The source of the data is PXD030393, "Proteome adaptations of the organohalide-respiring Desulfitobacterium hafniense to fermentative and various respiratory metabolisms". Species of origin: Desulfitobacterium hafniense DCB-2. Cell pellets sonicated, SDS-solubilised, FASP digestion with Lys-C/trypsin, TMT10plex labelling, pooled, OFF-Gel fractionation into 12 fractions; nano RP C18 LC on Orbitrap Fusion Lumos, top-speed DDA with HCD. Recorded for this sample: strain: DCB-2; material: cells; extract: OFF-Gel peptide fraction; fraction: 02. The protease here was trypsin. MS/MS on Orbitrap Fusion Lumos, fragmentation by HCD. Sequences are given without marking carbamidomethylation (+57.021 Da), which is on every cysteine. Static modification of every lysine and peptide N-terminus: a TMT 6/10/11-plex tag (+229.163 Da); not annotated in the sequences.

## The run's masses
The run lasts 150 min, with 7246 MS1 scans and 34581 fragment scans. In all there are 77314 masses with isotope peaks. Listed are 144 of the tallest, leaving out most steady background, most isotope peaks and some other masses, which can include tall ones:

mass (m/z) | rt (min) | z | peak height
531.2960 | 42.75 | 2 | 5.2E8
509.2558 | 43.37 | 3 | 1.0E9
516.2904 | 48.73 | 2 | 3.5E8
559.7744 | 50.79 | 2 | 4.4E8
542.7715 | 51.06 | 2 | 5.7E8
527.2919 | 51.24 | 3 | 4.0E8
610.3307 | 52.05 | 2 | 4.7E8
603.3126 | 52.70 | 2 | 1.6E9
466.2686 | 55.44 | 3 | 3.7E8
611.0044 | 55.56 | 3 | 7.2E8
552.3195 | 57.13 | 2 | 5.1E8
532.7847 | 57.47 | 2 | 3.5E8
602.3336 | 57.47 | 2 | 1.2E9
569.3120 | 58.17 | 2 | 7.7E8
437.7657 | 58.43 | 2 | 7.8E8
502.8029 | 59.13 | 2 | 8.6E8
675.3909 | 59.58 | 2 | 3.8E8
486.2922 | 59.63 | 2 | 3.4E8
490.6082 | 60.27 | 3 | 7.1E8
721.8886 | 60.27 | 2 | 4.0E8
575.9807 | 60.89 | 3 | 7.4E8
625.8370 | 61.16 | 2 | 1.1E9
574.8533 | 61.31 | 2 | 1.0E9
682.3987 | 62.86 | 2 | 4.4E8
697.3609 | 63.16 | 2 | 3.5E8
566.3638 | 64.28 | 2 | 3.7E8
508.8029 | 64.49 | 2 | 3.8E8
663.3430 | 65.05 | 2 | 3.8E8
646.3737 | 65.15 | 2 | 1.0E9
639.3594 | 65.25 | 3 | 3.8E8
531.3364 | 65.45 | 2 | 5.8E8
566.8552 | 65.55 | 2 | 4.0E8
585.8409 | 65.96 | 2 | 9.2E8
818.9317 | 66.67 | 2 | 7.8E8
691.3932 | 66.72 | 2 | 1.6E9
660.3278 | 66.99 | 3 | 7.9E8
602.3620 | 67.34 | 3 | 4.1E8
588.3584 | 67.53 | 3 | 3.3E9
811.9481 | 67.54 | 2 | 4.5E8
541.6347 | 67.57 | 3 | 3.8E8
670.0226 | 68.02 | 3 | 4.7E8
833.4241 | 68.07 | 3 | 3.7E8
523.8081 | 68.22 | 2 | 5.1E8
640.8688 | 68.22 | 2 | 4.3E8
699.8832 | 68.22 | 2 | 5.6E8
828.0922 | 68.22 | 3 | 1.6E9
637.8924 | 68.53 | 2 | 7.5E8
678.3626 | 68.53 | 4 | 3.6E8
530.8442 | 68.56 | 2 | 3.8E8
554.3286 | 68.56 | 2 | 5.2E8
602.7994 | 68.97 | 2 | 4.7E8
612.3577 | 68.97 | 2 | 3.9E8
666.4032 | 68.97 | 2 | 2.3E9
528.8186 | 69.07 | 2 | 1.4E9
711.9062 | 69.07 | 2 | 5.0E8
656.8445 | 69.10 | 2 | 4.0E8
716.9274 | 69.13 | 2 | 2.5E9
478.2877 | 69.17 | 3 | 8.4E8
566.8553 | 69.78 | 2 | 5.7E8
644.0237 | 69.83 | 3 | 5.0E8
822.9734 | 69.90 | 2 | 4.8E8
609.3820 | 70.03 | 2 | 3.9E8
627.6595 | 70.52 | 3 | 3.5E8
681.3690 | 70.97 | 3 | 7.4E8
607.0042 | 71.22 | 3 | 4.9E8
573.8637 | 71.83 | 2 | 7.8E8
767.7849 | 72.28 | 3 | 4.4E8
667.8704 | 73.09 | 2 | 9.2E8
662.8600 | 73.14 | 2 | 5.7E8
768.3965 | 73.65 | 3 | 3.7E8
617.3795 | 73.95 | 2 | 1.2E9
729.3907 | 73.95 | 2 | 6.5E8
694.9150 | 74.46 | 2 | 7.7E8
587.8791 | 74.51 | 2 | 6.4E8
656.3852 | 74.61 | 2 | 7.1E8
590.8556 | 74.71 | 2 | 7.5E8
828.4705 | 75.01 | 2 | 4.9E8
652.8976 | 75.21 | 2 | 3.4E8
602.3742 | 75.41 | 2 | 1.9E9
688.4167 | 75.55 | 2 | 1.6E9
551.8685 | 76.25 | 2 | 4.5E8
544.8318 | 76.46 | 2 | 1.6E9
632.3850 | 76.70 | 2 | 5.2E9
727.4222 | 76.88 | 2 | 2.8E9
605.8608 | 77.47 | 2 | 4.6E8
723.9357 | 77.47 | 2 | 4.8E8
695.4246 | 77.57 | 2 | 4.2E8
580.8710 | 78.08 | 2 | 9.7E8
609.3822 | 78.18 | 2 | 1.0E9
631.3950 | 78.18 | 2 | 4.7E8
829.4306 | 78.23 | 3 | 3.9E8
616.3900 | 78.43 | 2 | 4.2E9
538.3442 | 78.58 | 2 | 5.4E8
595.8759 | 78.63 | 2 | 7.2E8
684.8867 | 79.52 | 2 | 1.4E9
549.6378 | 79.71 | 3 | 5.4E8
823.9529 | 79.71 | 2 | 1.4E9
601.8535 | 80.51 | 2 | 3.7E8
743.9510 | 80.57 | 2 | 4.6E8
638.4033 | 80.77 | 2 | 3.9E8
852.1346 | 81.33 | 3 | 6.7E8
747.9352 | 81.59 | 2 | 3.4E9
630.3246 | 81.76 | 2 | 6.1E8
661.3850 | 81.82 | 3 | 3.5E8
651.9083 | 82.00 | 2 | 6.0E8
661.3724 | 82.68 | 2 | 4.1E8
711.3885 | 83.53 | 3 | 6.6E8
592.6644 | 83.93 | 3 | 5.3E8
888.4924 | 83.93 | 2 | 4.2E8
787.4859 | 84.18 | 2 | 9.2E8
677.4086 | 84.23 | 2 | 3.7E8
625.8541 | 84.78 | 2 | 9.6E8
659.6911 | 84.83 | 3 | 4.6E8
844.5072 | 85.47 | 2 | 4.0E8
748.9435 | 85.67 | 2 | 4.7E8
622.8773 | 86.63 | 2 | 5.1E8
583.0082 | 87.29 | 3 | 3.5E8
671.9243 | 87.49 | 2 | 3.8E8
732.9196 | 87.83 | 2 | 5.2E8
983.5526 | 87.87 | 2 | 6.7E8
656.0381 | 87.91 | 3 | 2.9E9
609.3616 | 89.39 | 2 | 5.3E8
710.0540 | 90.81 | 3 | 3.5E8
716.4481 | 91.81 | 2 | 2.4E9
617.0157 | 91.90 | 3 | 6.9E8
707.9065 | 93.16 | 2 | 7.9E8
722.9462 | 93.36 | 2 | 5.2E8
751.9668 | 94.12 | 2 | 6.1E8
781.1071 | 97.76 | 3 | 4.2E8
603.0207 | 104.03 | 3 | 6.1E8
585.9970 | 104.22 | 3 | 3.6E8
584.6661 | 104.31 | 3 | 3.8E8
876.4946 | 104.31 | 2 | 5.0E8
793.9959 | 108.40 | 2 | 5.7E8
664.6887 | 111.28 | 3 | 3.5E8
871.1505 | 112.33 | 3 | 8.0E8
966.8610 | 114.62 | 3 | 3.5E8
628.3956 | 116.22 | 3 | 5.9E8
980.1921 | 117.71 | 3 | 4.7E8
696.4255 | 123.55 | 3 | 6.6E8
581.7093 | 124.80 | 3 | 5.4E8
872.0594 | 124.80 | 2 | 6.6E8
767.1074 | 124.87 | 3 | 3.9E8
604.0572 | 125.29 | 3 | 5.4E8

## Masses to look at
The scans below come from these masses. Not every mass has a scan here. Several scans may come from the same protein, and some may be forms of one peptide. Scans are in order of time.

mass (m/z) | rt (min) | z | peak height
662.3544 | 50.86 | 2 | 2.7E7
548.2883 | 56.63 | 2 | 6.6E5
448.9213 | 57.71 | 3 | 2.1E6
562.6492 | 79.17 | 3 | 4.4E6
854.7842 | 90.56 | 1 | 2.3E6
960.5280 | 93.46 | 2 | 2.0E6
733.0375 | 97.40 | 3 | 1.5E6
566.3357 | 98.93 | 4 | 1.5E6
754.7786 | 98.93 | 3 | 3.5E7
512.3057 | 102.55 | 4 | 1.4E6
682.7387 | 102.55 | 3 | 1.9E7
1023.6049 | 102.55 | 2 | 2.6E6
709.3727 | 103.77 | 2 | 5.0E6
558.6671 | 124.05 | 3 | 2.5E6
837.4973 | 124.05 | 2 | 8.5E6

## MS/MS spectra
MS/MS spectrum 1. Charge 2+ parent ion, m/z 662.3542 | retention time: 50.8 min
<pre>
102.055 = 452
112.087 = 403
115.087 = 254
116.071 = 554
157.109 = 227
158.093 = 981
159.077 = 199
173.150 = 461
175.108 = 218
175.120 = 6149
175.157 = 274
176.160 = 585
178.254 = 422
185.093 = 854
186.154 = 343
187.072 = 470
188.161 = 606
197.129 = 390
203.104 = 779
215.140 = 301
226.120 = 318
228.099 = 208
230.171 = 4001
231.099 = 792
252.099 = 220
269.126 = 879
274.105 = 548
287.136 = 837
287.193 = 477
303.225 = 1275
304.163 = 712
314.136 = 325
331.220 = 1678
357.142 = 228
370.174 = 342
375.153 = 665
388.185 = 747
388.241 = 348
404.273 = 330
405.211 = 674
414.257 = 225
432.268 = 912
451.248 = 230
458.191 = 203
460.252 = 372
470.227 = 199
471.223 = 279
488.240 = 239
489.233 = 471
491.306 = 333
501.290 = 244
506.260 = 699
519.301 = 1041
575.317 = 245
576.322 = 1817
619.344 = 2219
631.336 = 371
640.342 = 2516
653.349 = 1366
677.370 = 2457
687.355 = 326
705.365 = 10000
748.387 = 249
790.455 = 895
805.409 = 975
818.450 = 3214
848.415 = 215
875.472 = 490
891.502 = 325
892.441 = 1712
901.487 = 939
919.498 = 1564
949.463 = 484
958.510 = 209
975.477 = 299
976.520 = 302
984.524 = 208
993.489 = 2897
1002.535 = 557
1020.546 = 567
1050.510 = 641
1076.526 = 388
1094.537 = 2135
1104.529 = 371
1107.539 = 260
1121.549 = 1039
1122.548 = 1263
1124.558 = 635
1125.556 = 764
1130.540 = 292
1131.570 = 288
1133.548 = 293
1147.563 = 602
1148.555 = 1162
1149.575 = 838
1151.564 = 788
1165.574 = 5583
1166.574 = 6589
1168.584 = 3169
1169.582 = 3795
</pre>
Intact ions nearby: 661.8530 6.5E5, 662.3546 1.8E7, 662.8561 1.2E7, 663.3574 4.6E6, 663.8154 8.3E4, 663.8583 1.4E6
Assignments: 175.120 (y1 +R); 304.163 (y2 +E); 405.211 (y3 +T); 506.260 (y4 +T); 619.344 (y5 +I); 748.387 (y6 +E); 805.409 (y7 +G); 892.441 (y8 +S); 993.489 (y9 +T); 331.220 (b1 +T); 432.268 (b2 +T); 519.301 (b3 +S); 576.322 (b4 +G); 705.365 (b5 +E); 818.450 (b6 +I); 919.498 (b7 +T); 1020.546 (b8 +T); 157.109 (y1-H2O); 158.093 (y1-NH3); 287.136 (y2-NH3); 388.185 (y3-NH3); 489.233 (y4-NH3); 975.477 (y9-H2O); 414.257 (b2-H2O); 501.290 (b3-H2O); 687.355 (b5-H2O); 901.487 (b7-H2O); 1002.535 (b8-H2O); 1131.570 (b9-H2O); 303.225 (a1); 404.273 (a2); 491.306 (a3); 677.370 (a5); 790.455 (a6); 891.502 (a7); 653.349 (parent-H2O^2); 159.077 (internal GE-CO); 175.108 (internal TT-CO); 185.093 (internal TT-H2O); 187.072 (internal GE); 197.129 (internal IT-H2O); 203.104 (internal TT); 215.140 (internal IT); 231.099 (internal TE); 274.105 (internal SGE); 375.153 (internal TSGE); 102.055 (imm. E); 112.087 (imm. R-NH3); 230.171 (cleaved tag)
Assignment: TTSGEITTER, confident, 99%
From: Transport permease protein (Dhaf_4466, B8FVR7)

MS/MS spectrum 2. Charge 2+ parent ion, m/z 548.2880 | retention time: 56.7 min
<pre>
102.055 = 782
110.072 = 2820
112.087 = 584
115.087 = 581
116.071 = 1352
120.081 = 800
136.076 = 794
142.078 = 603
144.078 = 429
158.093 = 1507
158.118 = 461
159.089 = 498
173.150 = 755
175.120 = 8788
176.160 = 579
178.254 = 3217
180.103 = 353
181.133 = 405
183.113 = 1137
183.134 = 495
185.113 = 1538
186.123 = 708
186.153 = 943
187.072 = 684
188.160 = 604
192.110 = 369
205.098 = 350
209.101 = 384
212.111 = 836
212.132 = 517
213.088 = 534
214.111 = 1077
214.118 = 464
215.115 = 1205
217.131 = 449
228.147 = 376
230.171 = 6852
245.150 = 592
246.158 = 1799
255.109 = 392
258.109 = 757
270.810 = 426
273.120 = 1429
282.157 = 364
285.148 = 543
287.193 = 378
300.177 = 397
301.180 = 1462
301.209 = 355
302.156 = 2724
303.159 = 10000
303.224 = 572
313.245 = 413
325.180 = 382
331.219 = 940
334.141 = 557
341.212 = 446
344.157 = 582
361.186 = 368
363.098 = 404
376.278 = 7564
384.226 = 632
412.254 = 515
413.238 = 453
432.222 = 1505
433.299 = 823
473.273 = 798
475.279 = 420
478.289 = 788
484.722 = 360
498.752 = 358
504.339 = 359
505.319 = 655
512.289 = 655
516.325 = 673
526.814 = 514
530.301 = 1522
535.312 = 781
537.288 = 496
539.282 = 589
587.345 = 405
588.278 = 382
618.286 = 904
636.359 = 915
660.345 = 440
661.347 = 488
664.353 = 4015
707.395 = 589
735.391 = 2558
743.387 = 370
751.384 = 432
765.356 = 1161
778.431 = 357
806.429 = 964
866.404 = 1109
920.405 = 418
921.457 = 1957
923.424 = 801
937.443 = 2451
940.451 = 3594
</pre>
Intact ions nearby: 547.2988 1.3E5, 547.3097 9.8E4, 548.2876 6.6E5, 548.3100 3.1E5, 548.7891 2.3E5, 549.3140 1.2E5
Assignments: 175.120 (y1 +R); 361.186 (y3 +AD); 432.222 (y4 +A); 618.286 (y6 +GE); 765.356 (y7 +F); 331.219 (b1 +T); 478.289 (b2 +F); 535.312 (b3 +G); 664.353 (b4 +E); 735.391 (b5 +A); 806.429 (b6 +A); 921.457 (b7 +D); 158.093 (y1-NH3); 273.120 (y2-NH3); 344.157 (y3-NH3); 303.224 (a1); 636.359 (a4); 707.395 (a5); 778.431 (a6); 539.282 (parent-H2O^2); 258.109 (internal GEA); 334.141 (internal FGE); 102.055 (imm. E); 112.087 (imm. R-NH3); 120.081 (imm. F); 230.171 (cleaved tag)
Assignment: TFGEAADR, confident, 99%
From: Alpha-1,4 glucan phosphorylase (Dhaf_3199, B8G1G6)

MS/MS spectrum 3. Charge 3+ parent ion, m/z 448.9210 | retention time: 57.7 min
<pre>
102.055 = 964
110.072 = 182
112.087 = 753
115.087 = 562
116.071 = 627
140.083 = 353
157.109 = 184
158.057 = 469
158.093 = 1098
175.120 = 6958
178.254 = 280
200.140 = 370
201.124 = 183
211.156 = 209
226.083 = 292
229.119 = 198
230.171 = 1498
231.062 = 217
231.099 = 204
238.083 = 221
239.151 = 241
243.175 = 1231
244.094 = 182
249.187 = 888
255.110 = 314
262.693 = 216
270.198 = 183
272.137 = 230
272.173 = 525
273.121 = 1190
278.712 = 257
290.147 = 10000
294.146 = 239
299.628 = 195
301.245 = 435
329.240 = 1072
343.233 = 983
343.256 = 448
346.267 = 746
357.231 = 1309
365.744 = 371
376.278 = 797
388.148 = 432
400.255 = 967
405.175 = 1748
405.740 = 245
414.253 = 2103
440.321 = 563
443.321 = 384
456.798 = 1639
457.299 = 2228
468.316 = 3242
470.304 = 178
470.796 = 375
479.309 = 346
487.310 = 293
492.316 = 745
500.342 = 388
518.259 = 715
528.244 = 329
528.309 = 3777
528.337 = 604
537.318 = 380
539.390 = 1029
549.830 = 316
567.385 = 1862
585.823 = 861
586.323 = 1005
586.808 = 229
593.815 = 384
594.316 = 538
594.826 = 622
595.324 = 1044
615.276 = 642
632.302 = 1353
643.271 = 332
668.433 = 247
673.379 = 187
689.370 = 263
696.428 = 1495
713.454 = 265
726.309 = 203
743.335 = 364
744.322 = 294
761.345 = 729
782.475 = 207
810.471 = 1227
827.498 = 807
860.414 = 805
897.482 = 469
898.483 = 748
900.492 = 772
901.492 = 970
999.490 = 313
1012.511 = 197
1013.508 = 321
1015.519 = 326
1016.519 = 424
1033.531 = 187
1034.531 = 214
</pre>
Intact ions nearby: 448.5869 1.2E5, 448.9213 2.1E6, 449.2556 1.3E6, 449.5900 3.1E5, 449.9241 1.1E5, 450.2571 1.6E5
Assignments: 175.120 (y1 +R); 290.147 (y2 +D); 405.175 (y3 +D); 518.259 (y4 +I); 632.302 (y5 +N); 761.345 (y6 +E); 860.414 (y7 +V); 1016.519 (y8 +R); 329.240 (b1 +V); 243.175 (b2^2 +R); 713.454 (b4 +VE); 357.231 (b4^2); 827.498 (b5 +N); 414.253 (b5^2); 470.796 (b6^2 +I); 528.309 (b7^2 +D); 585.823 (b8^2 +D); 157.109 (y1-H2O); 158.093 (y1-NH3); 272.137 (y2-H2O); 273.121 (y2-NH3); 388.148 (y3-NH3); 615.276 (y5-NH3); 743.335 (y6-H2O); 744.322 (y6-NH3); 999.490 (y8-NH3); 468.316 (b2-NH3); 567.385 (b3-NH3); 696.428 (b4-NH3); 810.471 (b5-NH3); 405.740 (b5-NH3^2); 301.245 (a1); 201.124 (internal VE-CO); 226.083 (internal EN-H2O); 229.119 (internal VE); 231.062 (internal DD); 244.094 (internal EN); 102.055 (imm. E); 112.087 (imm. R-NH3); 230.171 (cleaved tag); 586.323 (b8^2 iso1)
Assignment: VRVENIDDR, confident, 99%
From: Alpha-1,4 glucan phosphorylase (Dhaf_3199, B8G1G6)

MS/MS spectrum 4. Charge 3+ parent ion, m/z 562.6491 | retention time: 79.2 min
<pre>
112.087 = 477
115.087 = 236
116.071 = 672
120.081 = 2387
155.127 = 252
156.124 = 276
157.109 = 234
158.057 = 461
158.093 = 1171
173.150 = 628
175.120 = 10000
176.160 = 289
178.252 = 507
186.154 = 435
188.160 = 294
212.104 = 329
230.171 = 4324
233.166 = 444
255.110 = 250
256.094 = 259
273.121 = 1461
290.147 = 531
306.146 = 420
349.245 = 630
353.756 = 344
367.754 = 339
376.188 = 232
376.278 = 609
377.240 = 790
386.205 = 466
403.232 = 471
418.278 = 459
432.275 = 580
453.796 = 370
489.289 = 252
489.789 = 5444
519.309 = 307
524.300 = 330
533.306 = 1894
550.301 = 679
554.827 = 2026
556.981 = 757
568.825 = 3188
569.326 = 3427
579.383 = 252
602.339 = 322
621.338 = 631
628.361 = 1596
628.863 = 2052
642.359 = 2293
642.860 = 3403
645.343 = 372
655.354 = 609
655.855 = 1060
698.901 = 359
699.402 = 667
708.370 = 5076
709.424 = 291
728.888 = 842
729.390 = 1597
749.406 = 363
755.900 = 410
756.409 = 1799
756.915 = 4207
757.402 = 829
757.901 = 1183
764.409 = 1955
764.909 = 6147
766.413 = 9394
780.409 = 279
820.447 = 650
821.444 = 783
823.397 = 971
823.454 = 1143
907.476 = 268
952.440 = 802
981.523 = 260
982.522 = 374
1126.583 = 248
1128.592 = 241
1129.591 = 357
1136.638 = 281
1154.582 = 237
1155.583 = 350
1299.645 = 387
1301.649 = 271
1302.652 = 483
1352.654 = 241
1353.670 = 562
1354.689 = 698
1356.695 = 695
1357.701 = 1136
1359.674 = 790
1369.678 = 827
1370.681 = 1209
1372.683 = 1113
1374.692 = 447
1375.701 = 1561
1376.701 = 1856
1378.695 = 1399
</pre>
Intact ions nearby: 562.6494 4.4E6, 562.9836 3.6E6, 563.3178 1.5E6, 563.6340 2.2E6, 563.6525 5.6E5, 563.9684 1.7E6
Assignments: 175.120 (y1 +R); 290.147 (y2 +D); 403.232 (y3 +L); 550.301 (y4 +F); 621.338 (y5 +A); 708.370 (y6 +S); 823.397 (y7 +D); 952.440 (y8 +E); 655.354 (y9^2 +K); 377.240 (b1 +F); 367.754 (b2^2 +K); 432.275 (b3^2 +E); 489.789 (b4^2 +D); 533.306 (b5^2 +S); 1136.638 (b6 +A); 568.825 (b6^2); 642.359 (b7^2 +F); 698.901 (b8^2 +L); 756.409 (b9^2 +D); 157.109 (y1-H2O); 158.093 (y1-NH3); 273.121 (y2-NH3); 386.205 (y3-NH3); 524.300 (b5-H2O^2); 349.245 (a1); 306.146 (internal SAF); 376.188 (internal FLD); 602.339 (internal KED); 112.087 (imm. R-NH3); 120.081 (imm. F); 230.171 (cleaved tag); 569.326 (b6^2 iso1); 642.860 (b7^2 iso1)
Assignment: FKEDSAFLDR, confident, 99%
From: Alpha-1,4 glucan phosphorylase (Dhaf_3199, B8G1G6)

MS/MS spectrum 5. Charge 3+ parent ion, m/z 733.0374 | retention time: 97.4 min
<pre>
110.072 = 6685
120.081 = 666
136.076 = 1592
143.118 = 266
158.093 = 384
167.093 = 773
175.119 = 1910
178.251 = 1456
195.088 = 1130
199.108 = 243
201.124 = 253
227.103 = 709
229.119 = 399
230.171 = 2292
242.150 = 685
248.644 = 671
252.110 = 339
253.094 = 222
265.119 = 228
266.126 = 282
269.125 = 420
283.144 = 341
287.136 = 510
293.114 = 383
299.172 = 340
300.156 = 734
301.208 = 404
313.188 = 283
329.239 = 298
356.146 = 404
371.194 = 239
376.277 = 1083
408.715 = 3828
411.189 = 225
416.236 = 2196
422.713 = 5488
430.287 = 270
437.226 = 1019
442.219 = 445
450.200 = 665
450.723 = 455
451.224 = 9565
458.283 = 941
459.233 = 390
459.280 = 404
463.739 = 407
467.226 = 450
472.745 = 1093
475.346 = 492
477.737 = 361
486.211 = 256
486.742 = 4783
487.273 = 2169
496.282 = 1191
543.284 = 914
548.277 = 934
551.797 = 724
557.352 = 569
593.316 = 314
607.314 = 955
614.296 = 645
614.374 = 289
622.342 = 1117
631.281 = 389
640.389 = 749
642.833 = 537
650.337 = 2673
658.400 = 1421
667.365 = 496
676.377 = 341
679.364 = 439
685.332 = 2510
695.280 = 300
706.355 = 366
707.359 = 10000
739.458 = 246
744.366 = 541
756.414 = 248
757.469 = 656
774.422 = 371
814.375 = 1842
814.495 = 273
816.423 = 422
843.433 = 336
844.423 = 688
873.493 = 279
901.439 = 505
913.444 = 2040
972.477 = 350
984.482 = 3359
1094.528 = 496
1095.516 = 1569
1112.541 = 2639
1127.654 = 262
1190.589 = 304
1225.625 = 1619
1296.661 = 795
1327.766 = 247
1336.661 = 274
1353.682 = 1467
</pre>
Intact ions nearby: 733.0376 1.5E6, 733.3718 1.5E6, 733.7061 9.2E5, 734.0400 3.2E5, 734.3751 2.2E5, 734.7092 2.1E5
Assignments: 175.119 (y1 +R); 467.226 (y3 +YE); 614.296 (y4 +F); 685.332 (y5 +A); 814.375 (y6 +E); 913.444 (y7 +V); 984.482 (y8 +A); 1112.541 (y9 +Q); 1225.625 (y10 +L); 1296.661 (y11 +A); 1353.682 (y12 +G); 301.208 (b1 +A); 416.236 (b2 +D); 487.273 (b3 +A); 650.337 (b4 +Y); 707.359 (b5 +G); 844.423 (b6 +H); 422.713 (b6^2); 901.439 (b7 +G); 451.224 (b7^2); 972.477 (b8 +A); 486.742 (b8^2); 543.284 (b9^2 +L); 607.314 (b10^2 +Q); 642.833 (b11^2 +A); 158.093 (y1-NH3); 287.136 (y2-NH3); 450.200 (y3-NH3); 1094.528 (y9-H2O); 1095.516 (y9-NH3); 1336.661 (y12-NH3); 442.219 (b7-H2O^2); 477.737 (b8-H2O^2); 459.280 (a3); 622.342 (a4); 679.364 (a5); 816.423 (a6); 167.093 (internal GH-CO); 195.088 (internal GH); 201.124 (internal VE-CO); 229.119 (internal VE); 242.150 (internal LQ); 252.110 (internal GHG); 265.119 (internal YE-CO); 266.126 (internal HGA); 293.114 (internal YE); 299.172 (internal QAV); 300.156 (internal AVE); 313.188 (internal ALQ); 371.194 (internal AVEA); 110.072 (imm. H); 120.081 (imm. F); 136.076 (imm. Y); 230.171 (cleaved tag)
Assignment: ADAYGHGALQAVEAFYER, confident, 99%
From: Alanine racemase (Dhaf_1342, B8G280)

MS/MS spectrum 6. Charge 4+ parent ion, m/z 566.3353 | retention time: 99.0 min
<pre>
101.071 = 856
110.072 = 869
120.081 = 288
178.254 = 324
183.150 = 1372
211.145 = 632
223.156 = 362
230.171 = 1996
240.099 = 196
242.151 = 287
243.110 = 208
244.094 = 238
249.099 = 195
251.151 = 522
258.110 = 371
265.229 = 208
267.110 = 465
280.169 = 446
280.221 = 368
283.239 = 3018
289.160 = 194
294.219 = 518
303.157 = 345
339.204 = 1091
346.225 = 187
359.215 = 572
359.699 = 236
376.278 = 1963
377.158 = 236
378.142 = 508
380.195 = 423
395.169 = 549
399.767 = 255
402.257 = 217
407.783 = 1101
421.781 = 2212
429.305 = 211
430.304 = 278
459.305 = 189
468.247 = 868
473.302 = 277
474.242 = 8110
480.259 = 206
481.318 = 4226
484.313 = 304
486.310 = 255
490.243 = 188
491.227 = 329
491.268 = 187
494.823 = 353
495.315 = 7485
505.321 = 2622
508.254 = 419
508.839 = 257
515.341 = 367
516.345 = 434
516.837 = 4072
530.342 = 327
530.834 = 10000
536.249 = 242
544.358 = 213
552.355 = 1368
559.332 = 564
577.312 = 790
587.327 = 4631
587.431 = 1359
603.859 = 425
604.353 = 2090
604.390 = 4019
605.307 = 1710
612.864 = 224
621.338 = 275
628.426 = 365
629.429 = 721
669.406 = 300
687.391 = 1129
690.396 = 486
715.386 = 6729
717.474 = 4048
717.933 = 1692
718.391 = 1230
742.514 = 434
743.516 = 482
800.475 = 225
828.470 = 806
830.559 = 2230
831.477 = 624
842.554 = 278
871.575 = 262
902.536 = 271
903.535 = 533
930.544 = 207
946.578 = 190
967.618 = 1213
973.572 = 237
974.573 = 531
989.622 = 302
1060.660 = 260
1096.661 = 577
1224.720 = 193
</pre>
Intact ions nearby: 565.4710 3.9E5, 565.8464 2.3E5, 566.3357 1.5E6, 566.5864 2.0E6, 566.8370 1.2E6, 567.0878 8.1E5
Assignments: 376.278 (y1 +K); 505.321 (y2 +E); 604.390 (y3 +V); 717.474 (y4 +I); 830.559 (y5 +L); 967.618 (y6 +H); 484.313 (y6^2); 1096.661 (y7 +E); 1224.720 (y8 +Q); 612.864 (y8^2); 669.406 (y9^2 +I); 717.933 (y10^2 +P); 359.215 (b1 +E); 474.242 (b2 +D); 587.327 (b3 +I); 715.386 (b4 +Q); 828.470 (b5 +L); 603.859 (y8-H2O^2); 604.353 (y8-NH3^2); 687.391 (a4); 800.475 (a5); 183.150 (internal LP-CO); 211.145 (internal LP); 223.156 (internal HL-CO); 240.099 (internal QE-H2O); 242.151 (internal IQ); 249.099 (internal EH-H2O); 251.151 (internal HL); 258.110 (internal QE); 267.110 (internal EH); 339.204 (internal QLP); 377.158 (internal QEH-H2O); 380.195 (internal EHL); 395.169 (internal QEH); 468.247 (internal PIQE); 508.254 (internal IQEH); 605.307 (internal PIQEH); 718.391 (internal PIQEHL); 101.071 (imm. Q); 110.072 (imm. H); 230.171 (cleaved tag)
Assignment: EDIQLPIQEHLIVEK, confident, 99%
From: Small ribosomal subunit protein uS4 (rpsD, B8G1Z3)

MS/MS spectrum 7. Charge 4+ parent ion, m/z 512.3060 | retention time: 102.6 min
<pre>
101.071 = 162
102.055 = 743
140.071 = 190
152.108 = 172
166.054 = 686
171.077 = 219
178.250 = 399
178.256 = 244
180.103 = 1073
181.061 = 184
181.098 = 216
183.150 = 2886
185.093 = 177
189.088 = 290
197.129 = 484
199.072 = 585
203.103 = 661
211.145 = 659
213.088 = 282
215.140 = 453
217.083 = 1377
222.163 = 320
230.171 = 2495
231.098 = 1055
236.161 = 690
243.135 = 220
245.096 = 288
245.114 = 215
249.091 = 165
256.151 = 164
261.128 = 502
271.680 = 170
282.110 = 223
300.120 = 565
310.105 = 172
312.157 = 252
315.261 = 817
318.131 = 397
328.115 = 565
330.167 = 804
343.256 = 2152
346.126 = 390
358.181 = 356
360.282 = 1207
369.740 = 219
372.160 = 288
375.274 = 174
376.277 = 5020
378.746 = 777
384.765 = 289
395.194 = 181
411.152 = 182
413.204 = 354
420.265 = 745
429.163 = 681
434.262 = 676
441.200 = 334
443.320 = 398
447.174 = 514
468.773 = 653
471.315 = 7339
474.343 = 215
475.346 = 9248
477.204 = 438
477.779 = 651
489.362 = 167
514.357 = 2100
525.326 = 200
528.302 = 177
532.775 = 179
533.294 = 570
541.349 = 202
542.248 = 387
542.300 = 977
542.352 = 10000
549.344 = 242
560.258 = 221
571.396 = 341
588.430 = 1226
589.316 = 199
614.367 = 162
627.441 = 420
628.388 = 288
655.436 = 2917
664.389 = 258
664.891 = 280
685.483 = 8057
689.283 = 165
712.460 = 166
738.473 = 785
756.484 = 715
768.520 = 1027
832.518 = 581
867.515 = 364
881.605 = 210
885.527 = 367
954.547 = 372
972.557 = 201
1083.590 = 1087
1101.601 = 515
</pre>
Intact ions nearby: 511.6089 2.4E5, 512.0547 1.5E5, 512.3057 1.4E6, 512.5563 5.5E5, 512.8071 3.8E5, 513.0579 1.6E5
Assignments: 376.277 (y1 +K); 475.346 (y2 +V); 588.430 (y3 +I); 685.483 (y4 +P); 832.518 (y5 +M(ox)); 343.256 (b1 +I); 471.315 (b2 +Q); 542.352 (b3 +A); 655.436 (b4 +L); 756.484 (b5 +T); 885.527 (b6 +E); 972.557 (b7 +S); 1101.601 (b8 +E); 768.520 (y5-CH4SO); 881.605 (y6-CH4SO); 525.326 (b3-NH3); 738.473 (b5-H2O); 867.515 (b6-H2O); 954.547 (b7-H2O); 1083.590 (b8-H2O); 315.261 (a1); 443.320 (a2); 514.357 (a3); 627.441 (a4); 183.150 (internal PI-CO); 189.088 (internal ES-CO); 197.129 (internal LT-H2O); 199.072 (internal ES-H2O); 203.103 (internal TE-CO); 211.145 (internal PI); 213.088 (internal TE-H2O); 215.140 (internal LT); 217.083 (internal ES); 231.098 (internal TE); 243.135 (internal EI); 245.096 (internal M(ox)P); 261.128 (internal IM(ox)); 300.120 (internal TES-H2O); 312.157 (internal SEI-H2O); 318.131 (internal TES); 328.115 (internal ESE-H2O); 330.167 (internal SEI); 346.126 (internal ESE); 358.181 (internal IM(ox)P); 447.174 (internal TESE); 477.204 (internal SEIM(ox)); 101.071 (imm. Q); 102.055 (imm. E); 230.171 (cleaved tag)
Assignment: IQALTESEIM(ox)PIVK, confident, 99%
From: Alanine racemase (Dhaf_1342, B8G280)

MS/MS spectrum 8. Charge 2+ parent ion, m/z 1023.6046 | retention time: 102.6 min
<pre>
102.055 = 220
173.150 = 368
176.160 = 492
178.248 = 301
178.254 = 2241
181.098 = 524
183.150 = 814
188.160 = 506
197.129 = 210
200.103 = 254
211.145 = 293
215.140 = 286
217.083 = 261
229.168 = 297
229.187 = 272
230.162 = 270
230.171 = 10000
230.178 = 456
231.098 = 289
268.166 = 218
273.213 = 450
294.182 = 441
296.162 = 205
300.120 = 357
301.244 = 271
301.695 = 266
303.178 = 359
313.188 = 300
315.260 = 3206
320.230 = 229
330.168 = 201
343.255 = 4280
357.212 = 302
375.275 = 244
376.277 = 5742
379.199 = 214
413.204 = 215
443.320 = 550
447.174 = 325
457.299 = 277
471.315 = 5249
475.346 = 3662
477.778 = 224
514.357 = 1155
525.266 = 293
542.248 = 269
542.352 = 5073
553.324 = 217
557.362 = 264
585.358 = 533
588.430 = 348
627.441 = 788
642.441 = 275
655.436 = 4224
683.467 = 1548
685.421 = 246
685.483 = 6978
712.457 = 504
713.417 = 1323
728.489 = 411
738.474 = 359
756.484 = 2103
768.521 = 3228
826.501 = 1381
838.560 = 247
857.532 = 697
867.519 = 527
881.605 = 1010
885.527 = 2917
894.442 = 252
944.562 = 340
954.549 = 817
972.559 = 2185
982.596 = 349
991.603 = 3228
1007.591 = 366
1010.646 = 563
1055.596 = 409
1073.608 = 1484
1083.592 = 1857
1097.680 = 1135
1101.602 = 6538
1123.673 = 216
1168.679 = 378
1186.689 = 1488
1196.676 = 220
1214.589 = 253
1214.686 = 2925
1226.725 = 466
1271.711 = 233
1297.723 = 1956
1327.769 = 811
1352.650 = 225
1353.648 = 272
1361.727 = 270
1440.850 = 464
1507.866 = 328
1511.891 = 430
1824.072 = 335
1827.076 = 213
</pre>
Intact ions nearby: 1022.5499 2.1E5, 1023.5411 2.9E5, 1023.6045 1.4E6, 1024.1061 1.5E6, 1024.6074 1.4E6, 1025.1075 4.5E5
Same neutral mass as scan 7, in a different charge state and at about the same time. Shared peaks include that scan's b5, b6, b7, b8, y1, y2, y3 and y4.
Assignments: 376.277 (y1 +K); 475.346 (y2 +V); 588.430 (y3 +I); 685.483 (y4 +P); 343.255 (b1 +I); 471.315 (b2 +Q); 542.352 (b3 +A); 655.436 (b4 +L); 756.484 (b5 +T); 885.527 (b6 +E); 972.559 (b7 +S); 1101.602 (b8 +E); 1214.686 (b9 +I); 1361.727 (b10 +M(ox)); 768.521 (y5-CH4SO); 881.605 (y6-CH4SO); 1010.646 (y7-CH4SO); 1097.680 (y8-CH4SO); 1226.725 (y9-CH4SO); 1327.769 (y10-CH4SO); 1440.850 (y11-CH4SO); 1511.891 (y12-CH4SO); 738.474 (b5-H2O); 867.519 (b6-H2O); 954.549 (b7-H2O); 1083.592 (b8-H2O); 1196.676 (b9-H2O); 1297.723 (b10-CH4SO); 1507.866 (b12-CH4SO); 315.260 (a1); 443.320 (a2); 514.357 (a3); 627.441 (a4); 728.489 (a5); 857.532 (a6); 944.562 (a7); 1073.608 (a8); 1186.689 (a9); 991.603 (parent-CH4SO^2); 183.150 (internal PI-CO); 197.129 (internal LT-H2O); 200.103 (internal QA); 211.145 (internal PI); 215.140 (internal LT); 217.083 (internal ES); 231.098 (internal TE); 313.188 (internal QAL); 330.168 (internal SEI); 447.174 (internal TESE); 102.055 (imm. E); 230.171 (cleaved tag)
Assignment: IQALTESEIM(ox)PIVK, confident, 99%
From: Alanine racemase (Dhaf_1342, B8G280)
Further peaks fit a co-eluting peptide: LNQQLPTVITSNLSLEEM(ox)EEHLGAR (3+), giving 303.178 (y3); 457.299 (b2); 553.324 (y5); 585.358 (b3); 713.417 (b4); 826.501 (b5); 1123.673 (b8)

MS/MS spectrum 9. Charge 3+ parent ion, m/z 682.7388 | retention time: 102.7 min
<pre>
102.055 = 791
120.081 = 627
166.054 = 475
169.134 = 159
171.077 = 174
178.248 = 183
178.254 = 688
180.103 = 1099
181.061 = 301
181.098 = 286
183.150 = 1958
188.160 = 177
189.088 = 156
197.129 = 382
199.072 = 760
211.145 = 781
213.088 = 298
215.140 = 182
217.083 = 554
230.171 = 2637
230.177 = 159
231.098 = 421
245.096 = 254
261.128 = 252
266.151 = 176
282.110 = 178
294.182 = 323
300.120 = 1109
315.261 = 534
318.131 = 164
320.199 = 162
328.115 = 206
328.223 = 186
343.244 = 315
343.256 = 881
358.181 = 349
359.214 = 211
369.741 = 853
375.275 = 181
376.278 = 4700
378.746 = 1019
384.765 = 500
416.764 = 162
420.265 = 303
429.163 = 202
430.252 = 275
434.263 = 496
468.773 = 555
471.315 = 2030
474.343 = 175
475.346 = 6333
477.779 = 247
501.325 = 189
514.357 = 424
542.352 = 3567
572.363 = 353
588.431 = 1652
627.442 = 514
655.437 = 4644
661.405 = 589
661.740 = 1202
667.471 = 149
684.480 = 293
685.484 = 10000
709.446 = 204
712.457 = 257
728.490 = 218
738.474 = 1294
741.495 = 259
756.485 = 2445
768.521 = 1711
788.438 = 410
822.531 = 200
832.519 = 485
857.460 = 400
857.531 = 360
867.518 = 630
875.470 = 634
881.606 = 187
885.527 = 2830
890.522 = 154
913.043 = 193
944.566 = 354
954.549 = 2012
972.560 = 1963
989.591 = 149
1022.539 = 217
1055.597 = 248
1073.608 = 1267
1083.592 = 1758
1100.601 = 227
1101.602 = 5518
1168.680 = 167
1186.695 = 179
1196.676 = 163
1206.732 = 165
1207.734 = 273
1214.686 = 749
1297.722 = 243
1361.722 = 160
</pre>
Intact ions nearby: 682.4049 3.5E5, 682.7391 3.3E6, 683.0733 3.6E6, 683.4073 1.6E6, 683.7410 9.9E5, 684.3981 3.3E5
The same neutral mass as scan 8, at another charge and at about the same time. Shared peaks include that scan's b7, b8, b9, b10, y1, y2, y3 and y4.
Assignments: 376.278 (y1 +K); 475.346 (y2 +V); 588.431 (y3 +I); 685.484 (y4 +P); 343.244 (y4^2); 832.519 (y5 +M(ox)); 416.764 (y5^2); 343.256 (b1 +I); 471.315 (b2 +Q); 542.352 (b3 +A); 655.437 (b4 +L); 756.485 (b5 +T); 885.527 (b6 +E); 972.560 (b7 +S); 1101.602 (b8 +E); 1214.686 (b9 +I); 1361.722 (b10 +M(ox)); 667.471 (y4-H2O); 768.521 (y5-CH4SO); 384.765 (y5-CH4SO^2); 881.606 (y6-CH4SO); 738.474 (b5-H2O); 867.518 (b6-H2O); 954.549 (b7-H2O); 1083.592 (b8-H2O); 1196.676 (b9-H2O); 1297.722 (b10-CH4SO); 315.261 (a1); 514.357 (a3); 627.442 (a4); 728.490 (a5); 857.531 (a6); 944.566 (a7); 1073.608 (a8); 1186.695 (a9); 661.405 (parent-CH4SO^3); 183.150 (internal PI-CO); 189.088 (internal ES-CO); 197.129 (internal LT-H2O); 199.072 (internal ES-H2O); 211.145 (internal PI); 213.088 (internal TE-H2O); 215.140 (internal LT); 217.083 (internal ES); 231.098 (internal TE); 245.096 (internal M(ox)P); 261.128 (internal IM(ox)); 300.120 (internal TES-H2O); 318.131 (internal TES); 358.181 (internal IM(ox)P); 102.055 (imm. E); 230.171 (cleaved tag); 661.740 (parent-CH4SO^3 iso1)
Assignment: IQALTESEIM(ox)PIVK, confident, 99%
From: Alanine racemase (Dhaf_1342, B8G280)

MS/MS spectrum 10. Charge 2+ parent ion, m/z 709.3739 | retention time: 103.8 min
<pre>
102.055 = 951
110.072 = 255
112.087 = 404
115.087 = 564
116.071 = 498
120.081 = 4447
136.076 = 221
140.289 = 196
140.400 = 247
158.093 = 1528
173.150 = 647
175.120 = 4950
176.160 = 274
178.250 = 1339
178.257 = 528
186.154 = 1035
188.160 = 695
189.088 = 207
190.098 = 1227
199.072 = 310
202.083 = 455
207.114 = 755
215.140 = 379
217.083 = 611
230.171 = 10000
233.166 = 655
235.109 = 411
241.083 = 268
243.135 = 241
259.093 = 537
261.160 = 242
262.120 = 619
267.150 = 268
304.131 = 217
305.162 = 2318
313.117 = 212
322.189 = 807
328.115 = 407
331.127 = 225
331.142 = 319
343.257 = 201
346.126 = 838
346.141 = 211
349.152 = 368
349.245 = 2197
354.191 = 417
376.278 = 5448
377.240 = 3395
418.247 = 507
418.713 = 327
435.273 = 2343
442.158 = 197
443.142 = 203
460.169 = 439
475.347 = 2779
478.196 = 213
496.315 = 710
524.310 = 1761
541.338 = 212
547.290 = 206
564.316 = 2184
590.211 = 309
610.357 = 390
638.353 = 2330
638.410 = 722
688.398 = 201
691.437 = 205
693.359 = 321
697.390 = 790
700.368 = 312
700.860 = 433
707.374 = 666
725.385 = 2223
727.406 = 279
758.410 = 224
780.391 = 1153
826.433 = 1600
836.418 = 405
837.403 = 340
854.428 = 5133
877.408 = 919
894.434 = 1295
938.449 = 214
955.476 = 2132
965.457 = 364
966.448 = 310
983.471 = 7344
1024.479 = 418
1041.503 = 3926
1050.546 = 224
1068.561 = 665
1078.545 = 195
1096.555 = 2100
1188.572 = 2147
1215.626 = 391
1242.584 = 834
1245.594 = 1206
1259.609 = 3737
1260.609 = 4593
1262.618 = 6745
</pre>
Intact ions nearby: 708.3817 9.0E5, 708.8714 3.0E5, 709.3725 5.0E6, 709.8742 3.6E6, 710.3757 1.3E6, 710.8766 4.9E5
Assignments: 175.120 (y1 +R); 322.189 (y2 +F); 435.273 (y3 +L); 564.316 (y4 +E); 693.359 (y5 +E); 780.391 (y6 +S); 894.434 (y7 +N); 1041.503 (y8 +F); 377.240 (b1 +F); 524.310 (b2 +F); 638.353 (b3 +N); 725.385 (b4 +S); 854.428 (b5 +E); 983.471 (b6 +E); 1096.555 (b7 +L); 158.093 (y1-NH3); 305.162 (y2-NH3); 418.247 (y3-NH3); 547.290 (y4-NH3); 877.408 (y7-NH3); 1024.479 (y8-NH3); 707.374 (b4-H2O); 836.418 (b5-H2O); 837.403 (b5-NH3); 965.457 (b6-H2O); 966.448 (b6-NH3); 1078.545 (b7-H2O); 349.245 (a1); 496.315 (a2); 610.357 (a3); 697.390 (a4); 826.433 (a5); 955.476 (a6); 1068.561 (a7); 700.368 (parent-H2O^2); 700.860 (parent-NH3^2); 189.088 (internal SE-CO); 199.072 (internal SE-H2O); 202.083 (internal NS); 215.140 (internal EL-CO); 217.083 (internal SE); 233.166 (internal LF-CO); 241.083 (internal EE-H2O); 243.135 (internal EL); 259.093 (internal EE); 261.160 (internal LF); 262.120 (internal FN); 313.117 (internal NSE-H2O); 328.115 (internal SEE-H2O); 331.127 (internal NSE); 331.142 (internal FNS-H2O); 346.126 (internal SEE); 349.152 (internal FNS); 460.169 (internal NSEE); 478.196 (internal FNSE); 102.055 (imm. E); 112.087 (imm. R-NH3); 120.081 (imm. F); 230.171 (cleaved tag)
Assignment: FFNSEELFR, confident, 99%
From: Alpha-1,4 glucan phosphorylase (Dhaf_3199, B8G1G6)

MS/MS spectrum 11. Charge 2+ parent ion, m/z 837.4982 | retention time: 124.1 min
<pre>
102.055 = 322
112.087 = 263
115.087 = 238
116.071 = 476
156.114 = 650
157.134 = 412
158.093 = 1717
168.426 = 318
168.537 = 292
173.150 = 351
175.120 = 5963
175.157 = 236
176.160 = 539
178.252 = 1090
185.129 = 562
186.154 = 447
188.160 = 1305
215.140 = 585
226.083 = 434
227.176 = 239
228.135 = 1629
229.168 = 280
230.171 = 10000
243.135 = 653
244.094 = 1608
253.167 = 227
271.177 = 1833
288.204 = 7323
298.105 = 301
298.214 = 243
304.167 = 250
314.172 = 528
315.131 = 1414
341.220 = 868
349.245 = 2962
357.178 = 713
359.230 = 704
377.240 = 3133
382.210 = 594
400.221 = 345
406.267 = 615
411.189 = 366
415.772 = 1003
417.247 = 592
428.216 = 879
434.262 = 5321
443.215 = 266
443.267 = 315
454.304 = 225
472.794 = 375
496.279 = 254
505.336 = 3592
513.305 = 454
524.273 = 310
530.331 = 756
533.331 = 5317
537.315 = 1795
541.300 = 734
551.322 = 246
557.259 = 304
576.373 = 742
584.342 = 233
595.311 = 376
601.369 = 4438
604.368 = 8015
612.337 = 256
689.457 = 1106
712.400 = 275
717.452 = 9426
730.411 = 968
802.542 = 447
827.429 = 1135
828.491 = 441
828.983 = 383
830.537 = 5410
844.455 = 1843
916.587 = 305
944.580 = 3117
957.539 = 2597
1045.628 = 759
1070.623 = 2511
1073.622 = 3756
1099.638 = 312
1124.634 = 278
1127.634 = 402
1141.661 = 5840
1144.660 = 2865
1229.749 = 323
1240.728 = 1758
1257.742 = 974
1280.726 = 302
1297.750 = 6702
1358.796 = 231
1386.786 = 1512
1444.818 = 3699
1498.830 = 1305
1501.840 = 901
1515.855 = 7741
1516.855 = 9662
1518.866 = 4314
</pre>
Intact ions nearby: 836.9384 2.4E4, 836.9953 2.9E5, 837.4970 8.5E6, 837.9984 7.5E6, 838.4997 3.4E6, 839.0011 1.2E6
Assignments: 175.120 (y1 +R); 288.204 (y2 +L); 417.247 (y3 +E); 530.331 (y4 +L); 601.369 (y5 +A); 730.411 (y6 +E); 844.455 (y7 +N); 957.539 (y8 +L); 1070.623 (y9 +L); 1141.661 (y10 +A); 1240.728 (y11 +V); 1297.750 (y12 +G); 377.240 (b1 +F); 434.262 (b2 +G); 533.331 (b3 +V); 604.368 (b4 +A); 717.452 (b5 +L); 830.537 (b6 +L); 944.580 (b7 +N); 1073.622 (b8 +E); 1144.660 (b9 +A); 1257.742 (b10 +L); 1386.786 (b11 +E); 158.093 (y1-NH3); 271.177 (y2-NH3); 400.221 (y3-NH3); 513.305 (y4-NH3); 584.342 (y5-NH3); 712.400 (y6-H2O); 827.429 (y7-NH3); 1124.634 (y10-NH3); 1280.726 (y12-NH3); 1127.634 (b9-NH3); 349.245 (a1); 406.267 (a2); 505.336 (a3); 576.373 (a4); 689.457 (a5); 802.542 (a6); 916.587 (a7); 1045.628 (a8); 1229.749 (a10); 1358.796 (a11); 828.491 (parent-H2O^2); 828.983 (parent-NH3^2); 157.134 (internal AL-CO); 185.129 (internal AL); 215.140 (internal LE-CO); 226.083 (internal NE-H2O); 227.176 (internal LL); 228.135 (internal LN); 243.135 (internal LE); 244.094 (internal NE); 298.214 (internal ALL); 314.172 (internal EAL); 315.131 (internal NEA); 341.220 (internal LLN); 357.178 (internal LNE); 428.216 (internal LNEA); 443.215 (internal EALE); 102.055 (imm. E); 112.087 (imm. R-NH3); 230.171 (cleaved tag)
Assignment: FGVALLNEALELR, confident, 99%
From: Alanine racemase (Dhaf_1342, B8G280)

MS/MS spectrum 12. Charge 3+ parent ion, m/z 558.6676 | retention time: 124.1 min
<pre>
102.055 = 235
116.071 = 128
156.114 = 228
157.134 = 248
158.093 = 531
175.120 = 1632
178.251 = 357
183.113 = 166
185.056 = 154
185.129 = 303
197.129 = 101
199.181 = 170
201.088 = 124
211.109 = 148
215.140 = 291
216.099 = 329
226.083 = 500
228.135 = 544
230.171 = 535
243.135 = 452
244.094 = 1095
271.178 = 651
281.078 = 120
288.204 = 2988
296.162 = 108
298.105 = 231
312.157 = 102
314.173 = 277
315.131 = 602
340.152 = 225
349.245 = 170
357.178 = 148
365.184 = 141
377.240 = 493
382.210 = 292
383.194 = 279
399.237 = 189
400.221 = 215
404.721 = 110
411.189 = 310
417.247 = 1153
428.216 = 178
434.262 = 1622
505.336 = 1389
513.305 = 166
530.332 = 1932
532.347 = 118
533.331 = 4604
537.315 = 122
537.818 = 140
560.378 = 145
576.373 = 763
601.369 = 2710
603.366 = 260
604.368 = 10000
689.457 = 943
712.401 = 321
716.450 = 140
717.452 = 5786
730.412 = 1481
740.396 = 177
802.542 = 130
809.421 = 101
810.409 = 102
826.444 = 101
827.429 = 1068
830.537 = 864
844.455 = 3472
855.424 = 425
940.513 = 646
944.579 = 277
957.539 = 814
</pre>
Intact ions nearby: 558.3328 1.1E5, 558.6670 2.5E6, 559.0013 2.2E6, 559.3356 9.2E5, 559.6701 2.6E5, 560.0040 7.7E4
The same neutral mass as scan 11, in a different charge state and at about the same time. Recurring here: that scan's y1, y2, y3, y4, y5, y6, y7 and y8.
Assignments: 175.120 (y1 +R); 288.204 (y2 +L); 417.247 (y3 +E); 530.332 (y4 +L); 601.369 (y5 +A); 730.412 (y6 +E); 844.455 (y7 +N); 957.539 (y8 +L); 377.240 (b1 +F); 434.262 (b2 +G); 533.331 (b3 +V); 604.368 (b4 +A); 717.452 (b5 +L); 830.537 (b6 +L); 944.579 (b7 +N); 158.093 (y1-NH3); 271.178 (y2-NH3); 399.237 (y3-H2O); 400.221 (y3-NH3); 513.305 (y4-NH3); 712.401 (y6-H2O); 826.444 (y7-H2O); 827.429 (y7-NH3); 940.513 (y8-NH3); 349.245 (a1); 505.336 (a3); 576.373 (a4); 689.457 (a5); 802.542 (a6); 157.134 (internal AL-CO); 185.129 (internal AL); 201.088 (internal EA); 215.140 (internal LE-CO); 216.099 (internal NE-CO); 226.083 (internal NE-H2O); 228.135 (internal LN); 243.135 (internal LE); 244.094 (internal NE); 296.162 (internal EAL-H2O); 314.173 (internal EAL); 315.131 (internal NEA); 357.178 (internal LNE); 428.216 (internal LNEA); 102.055 (imm. E); 230.171 (cleaved tag)
Assignment: FGVALLNEALELR, confident, 99%
From: Alanine racemase (Dhaf_1342, B8G280)

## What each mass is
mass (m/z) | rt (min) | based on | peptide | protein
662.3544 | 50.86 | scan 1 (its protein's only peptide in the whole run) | TTSGEITTER | Transport permease protein (B8FVR7) (rests on one peptide)
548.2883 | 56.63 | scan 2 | TFGEAADR | Alpha-1,4 glucan phosphorylase (B8G1G6)
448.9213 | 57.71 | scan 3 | VRVENIDDR | Alpha-1,4 glucan phosphorylase (B8G1G6)
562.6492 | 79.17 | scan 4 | FKEDSAFLDR | Alpha-1,4 glucan phosphorylase (B8G1G6)
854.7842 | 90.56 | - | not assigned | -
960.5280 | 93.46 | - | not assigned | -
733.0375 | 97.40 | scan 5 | ADAYGHGALQAVEAFYER | Alanine racemase (B8G280)
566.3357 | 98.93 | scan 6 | EDIQLPIQEHLIVEK | rpsD
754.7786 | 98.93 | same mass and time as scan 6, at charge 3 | EDIQLPIQEHLIVEK | rpsD
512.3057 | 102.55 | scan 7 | IQALTESEIM(ox)PIVK | Alanine racemase (B8G280)
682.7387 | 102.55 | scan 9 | IQALTESEIM(ox)PIVK | Alanine racemase (B8G280)
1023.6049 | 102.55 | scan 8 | IQALTESEIM(ox)PIVK | Alanine racemase (B8G280)
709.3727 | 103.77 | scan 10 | FFNSEELFR | Alpha-1,4 glucan phosphorylase (B8G1G6)
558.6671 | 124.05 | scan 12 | FGVALLNEALELR | Alanine racemase (B8G280)
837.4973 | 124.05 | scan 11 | FGVALLNEALELR | Alanine racemase (B8G280)

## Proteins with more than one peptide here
- Scans 2, 3, 4 and 10: 4 peptides of Alpha-1,4 glucan phosphorylase (Dhaf_3199, B8G1G6). These scans cover residues 188-196, 398-406, 501-510 and 761-768 of its 811 residues.
- Scans 5, 7, 8, 9, 11 and 12: 3 peptides of Alanine racemase (Dhaf_1342, B8G280). These scans cover residues 23-54 and 59-71 of its 370 residues.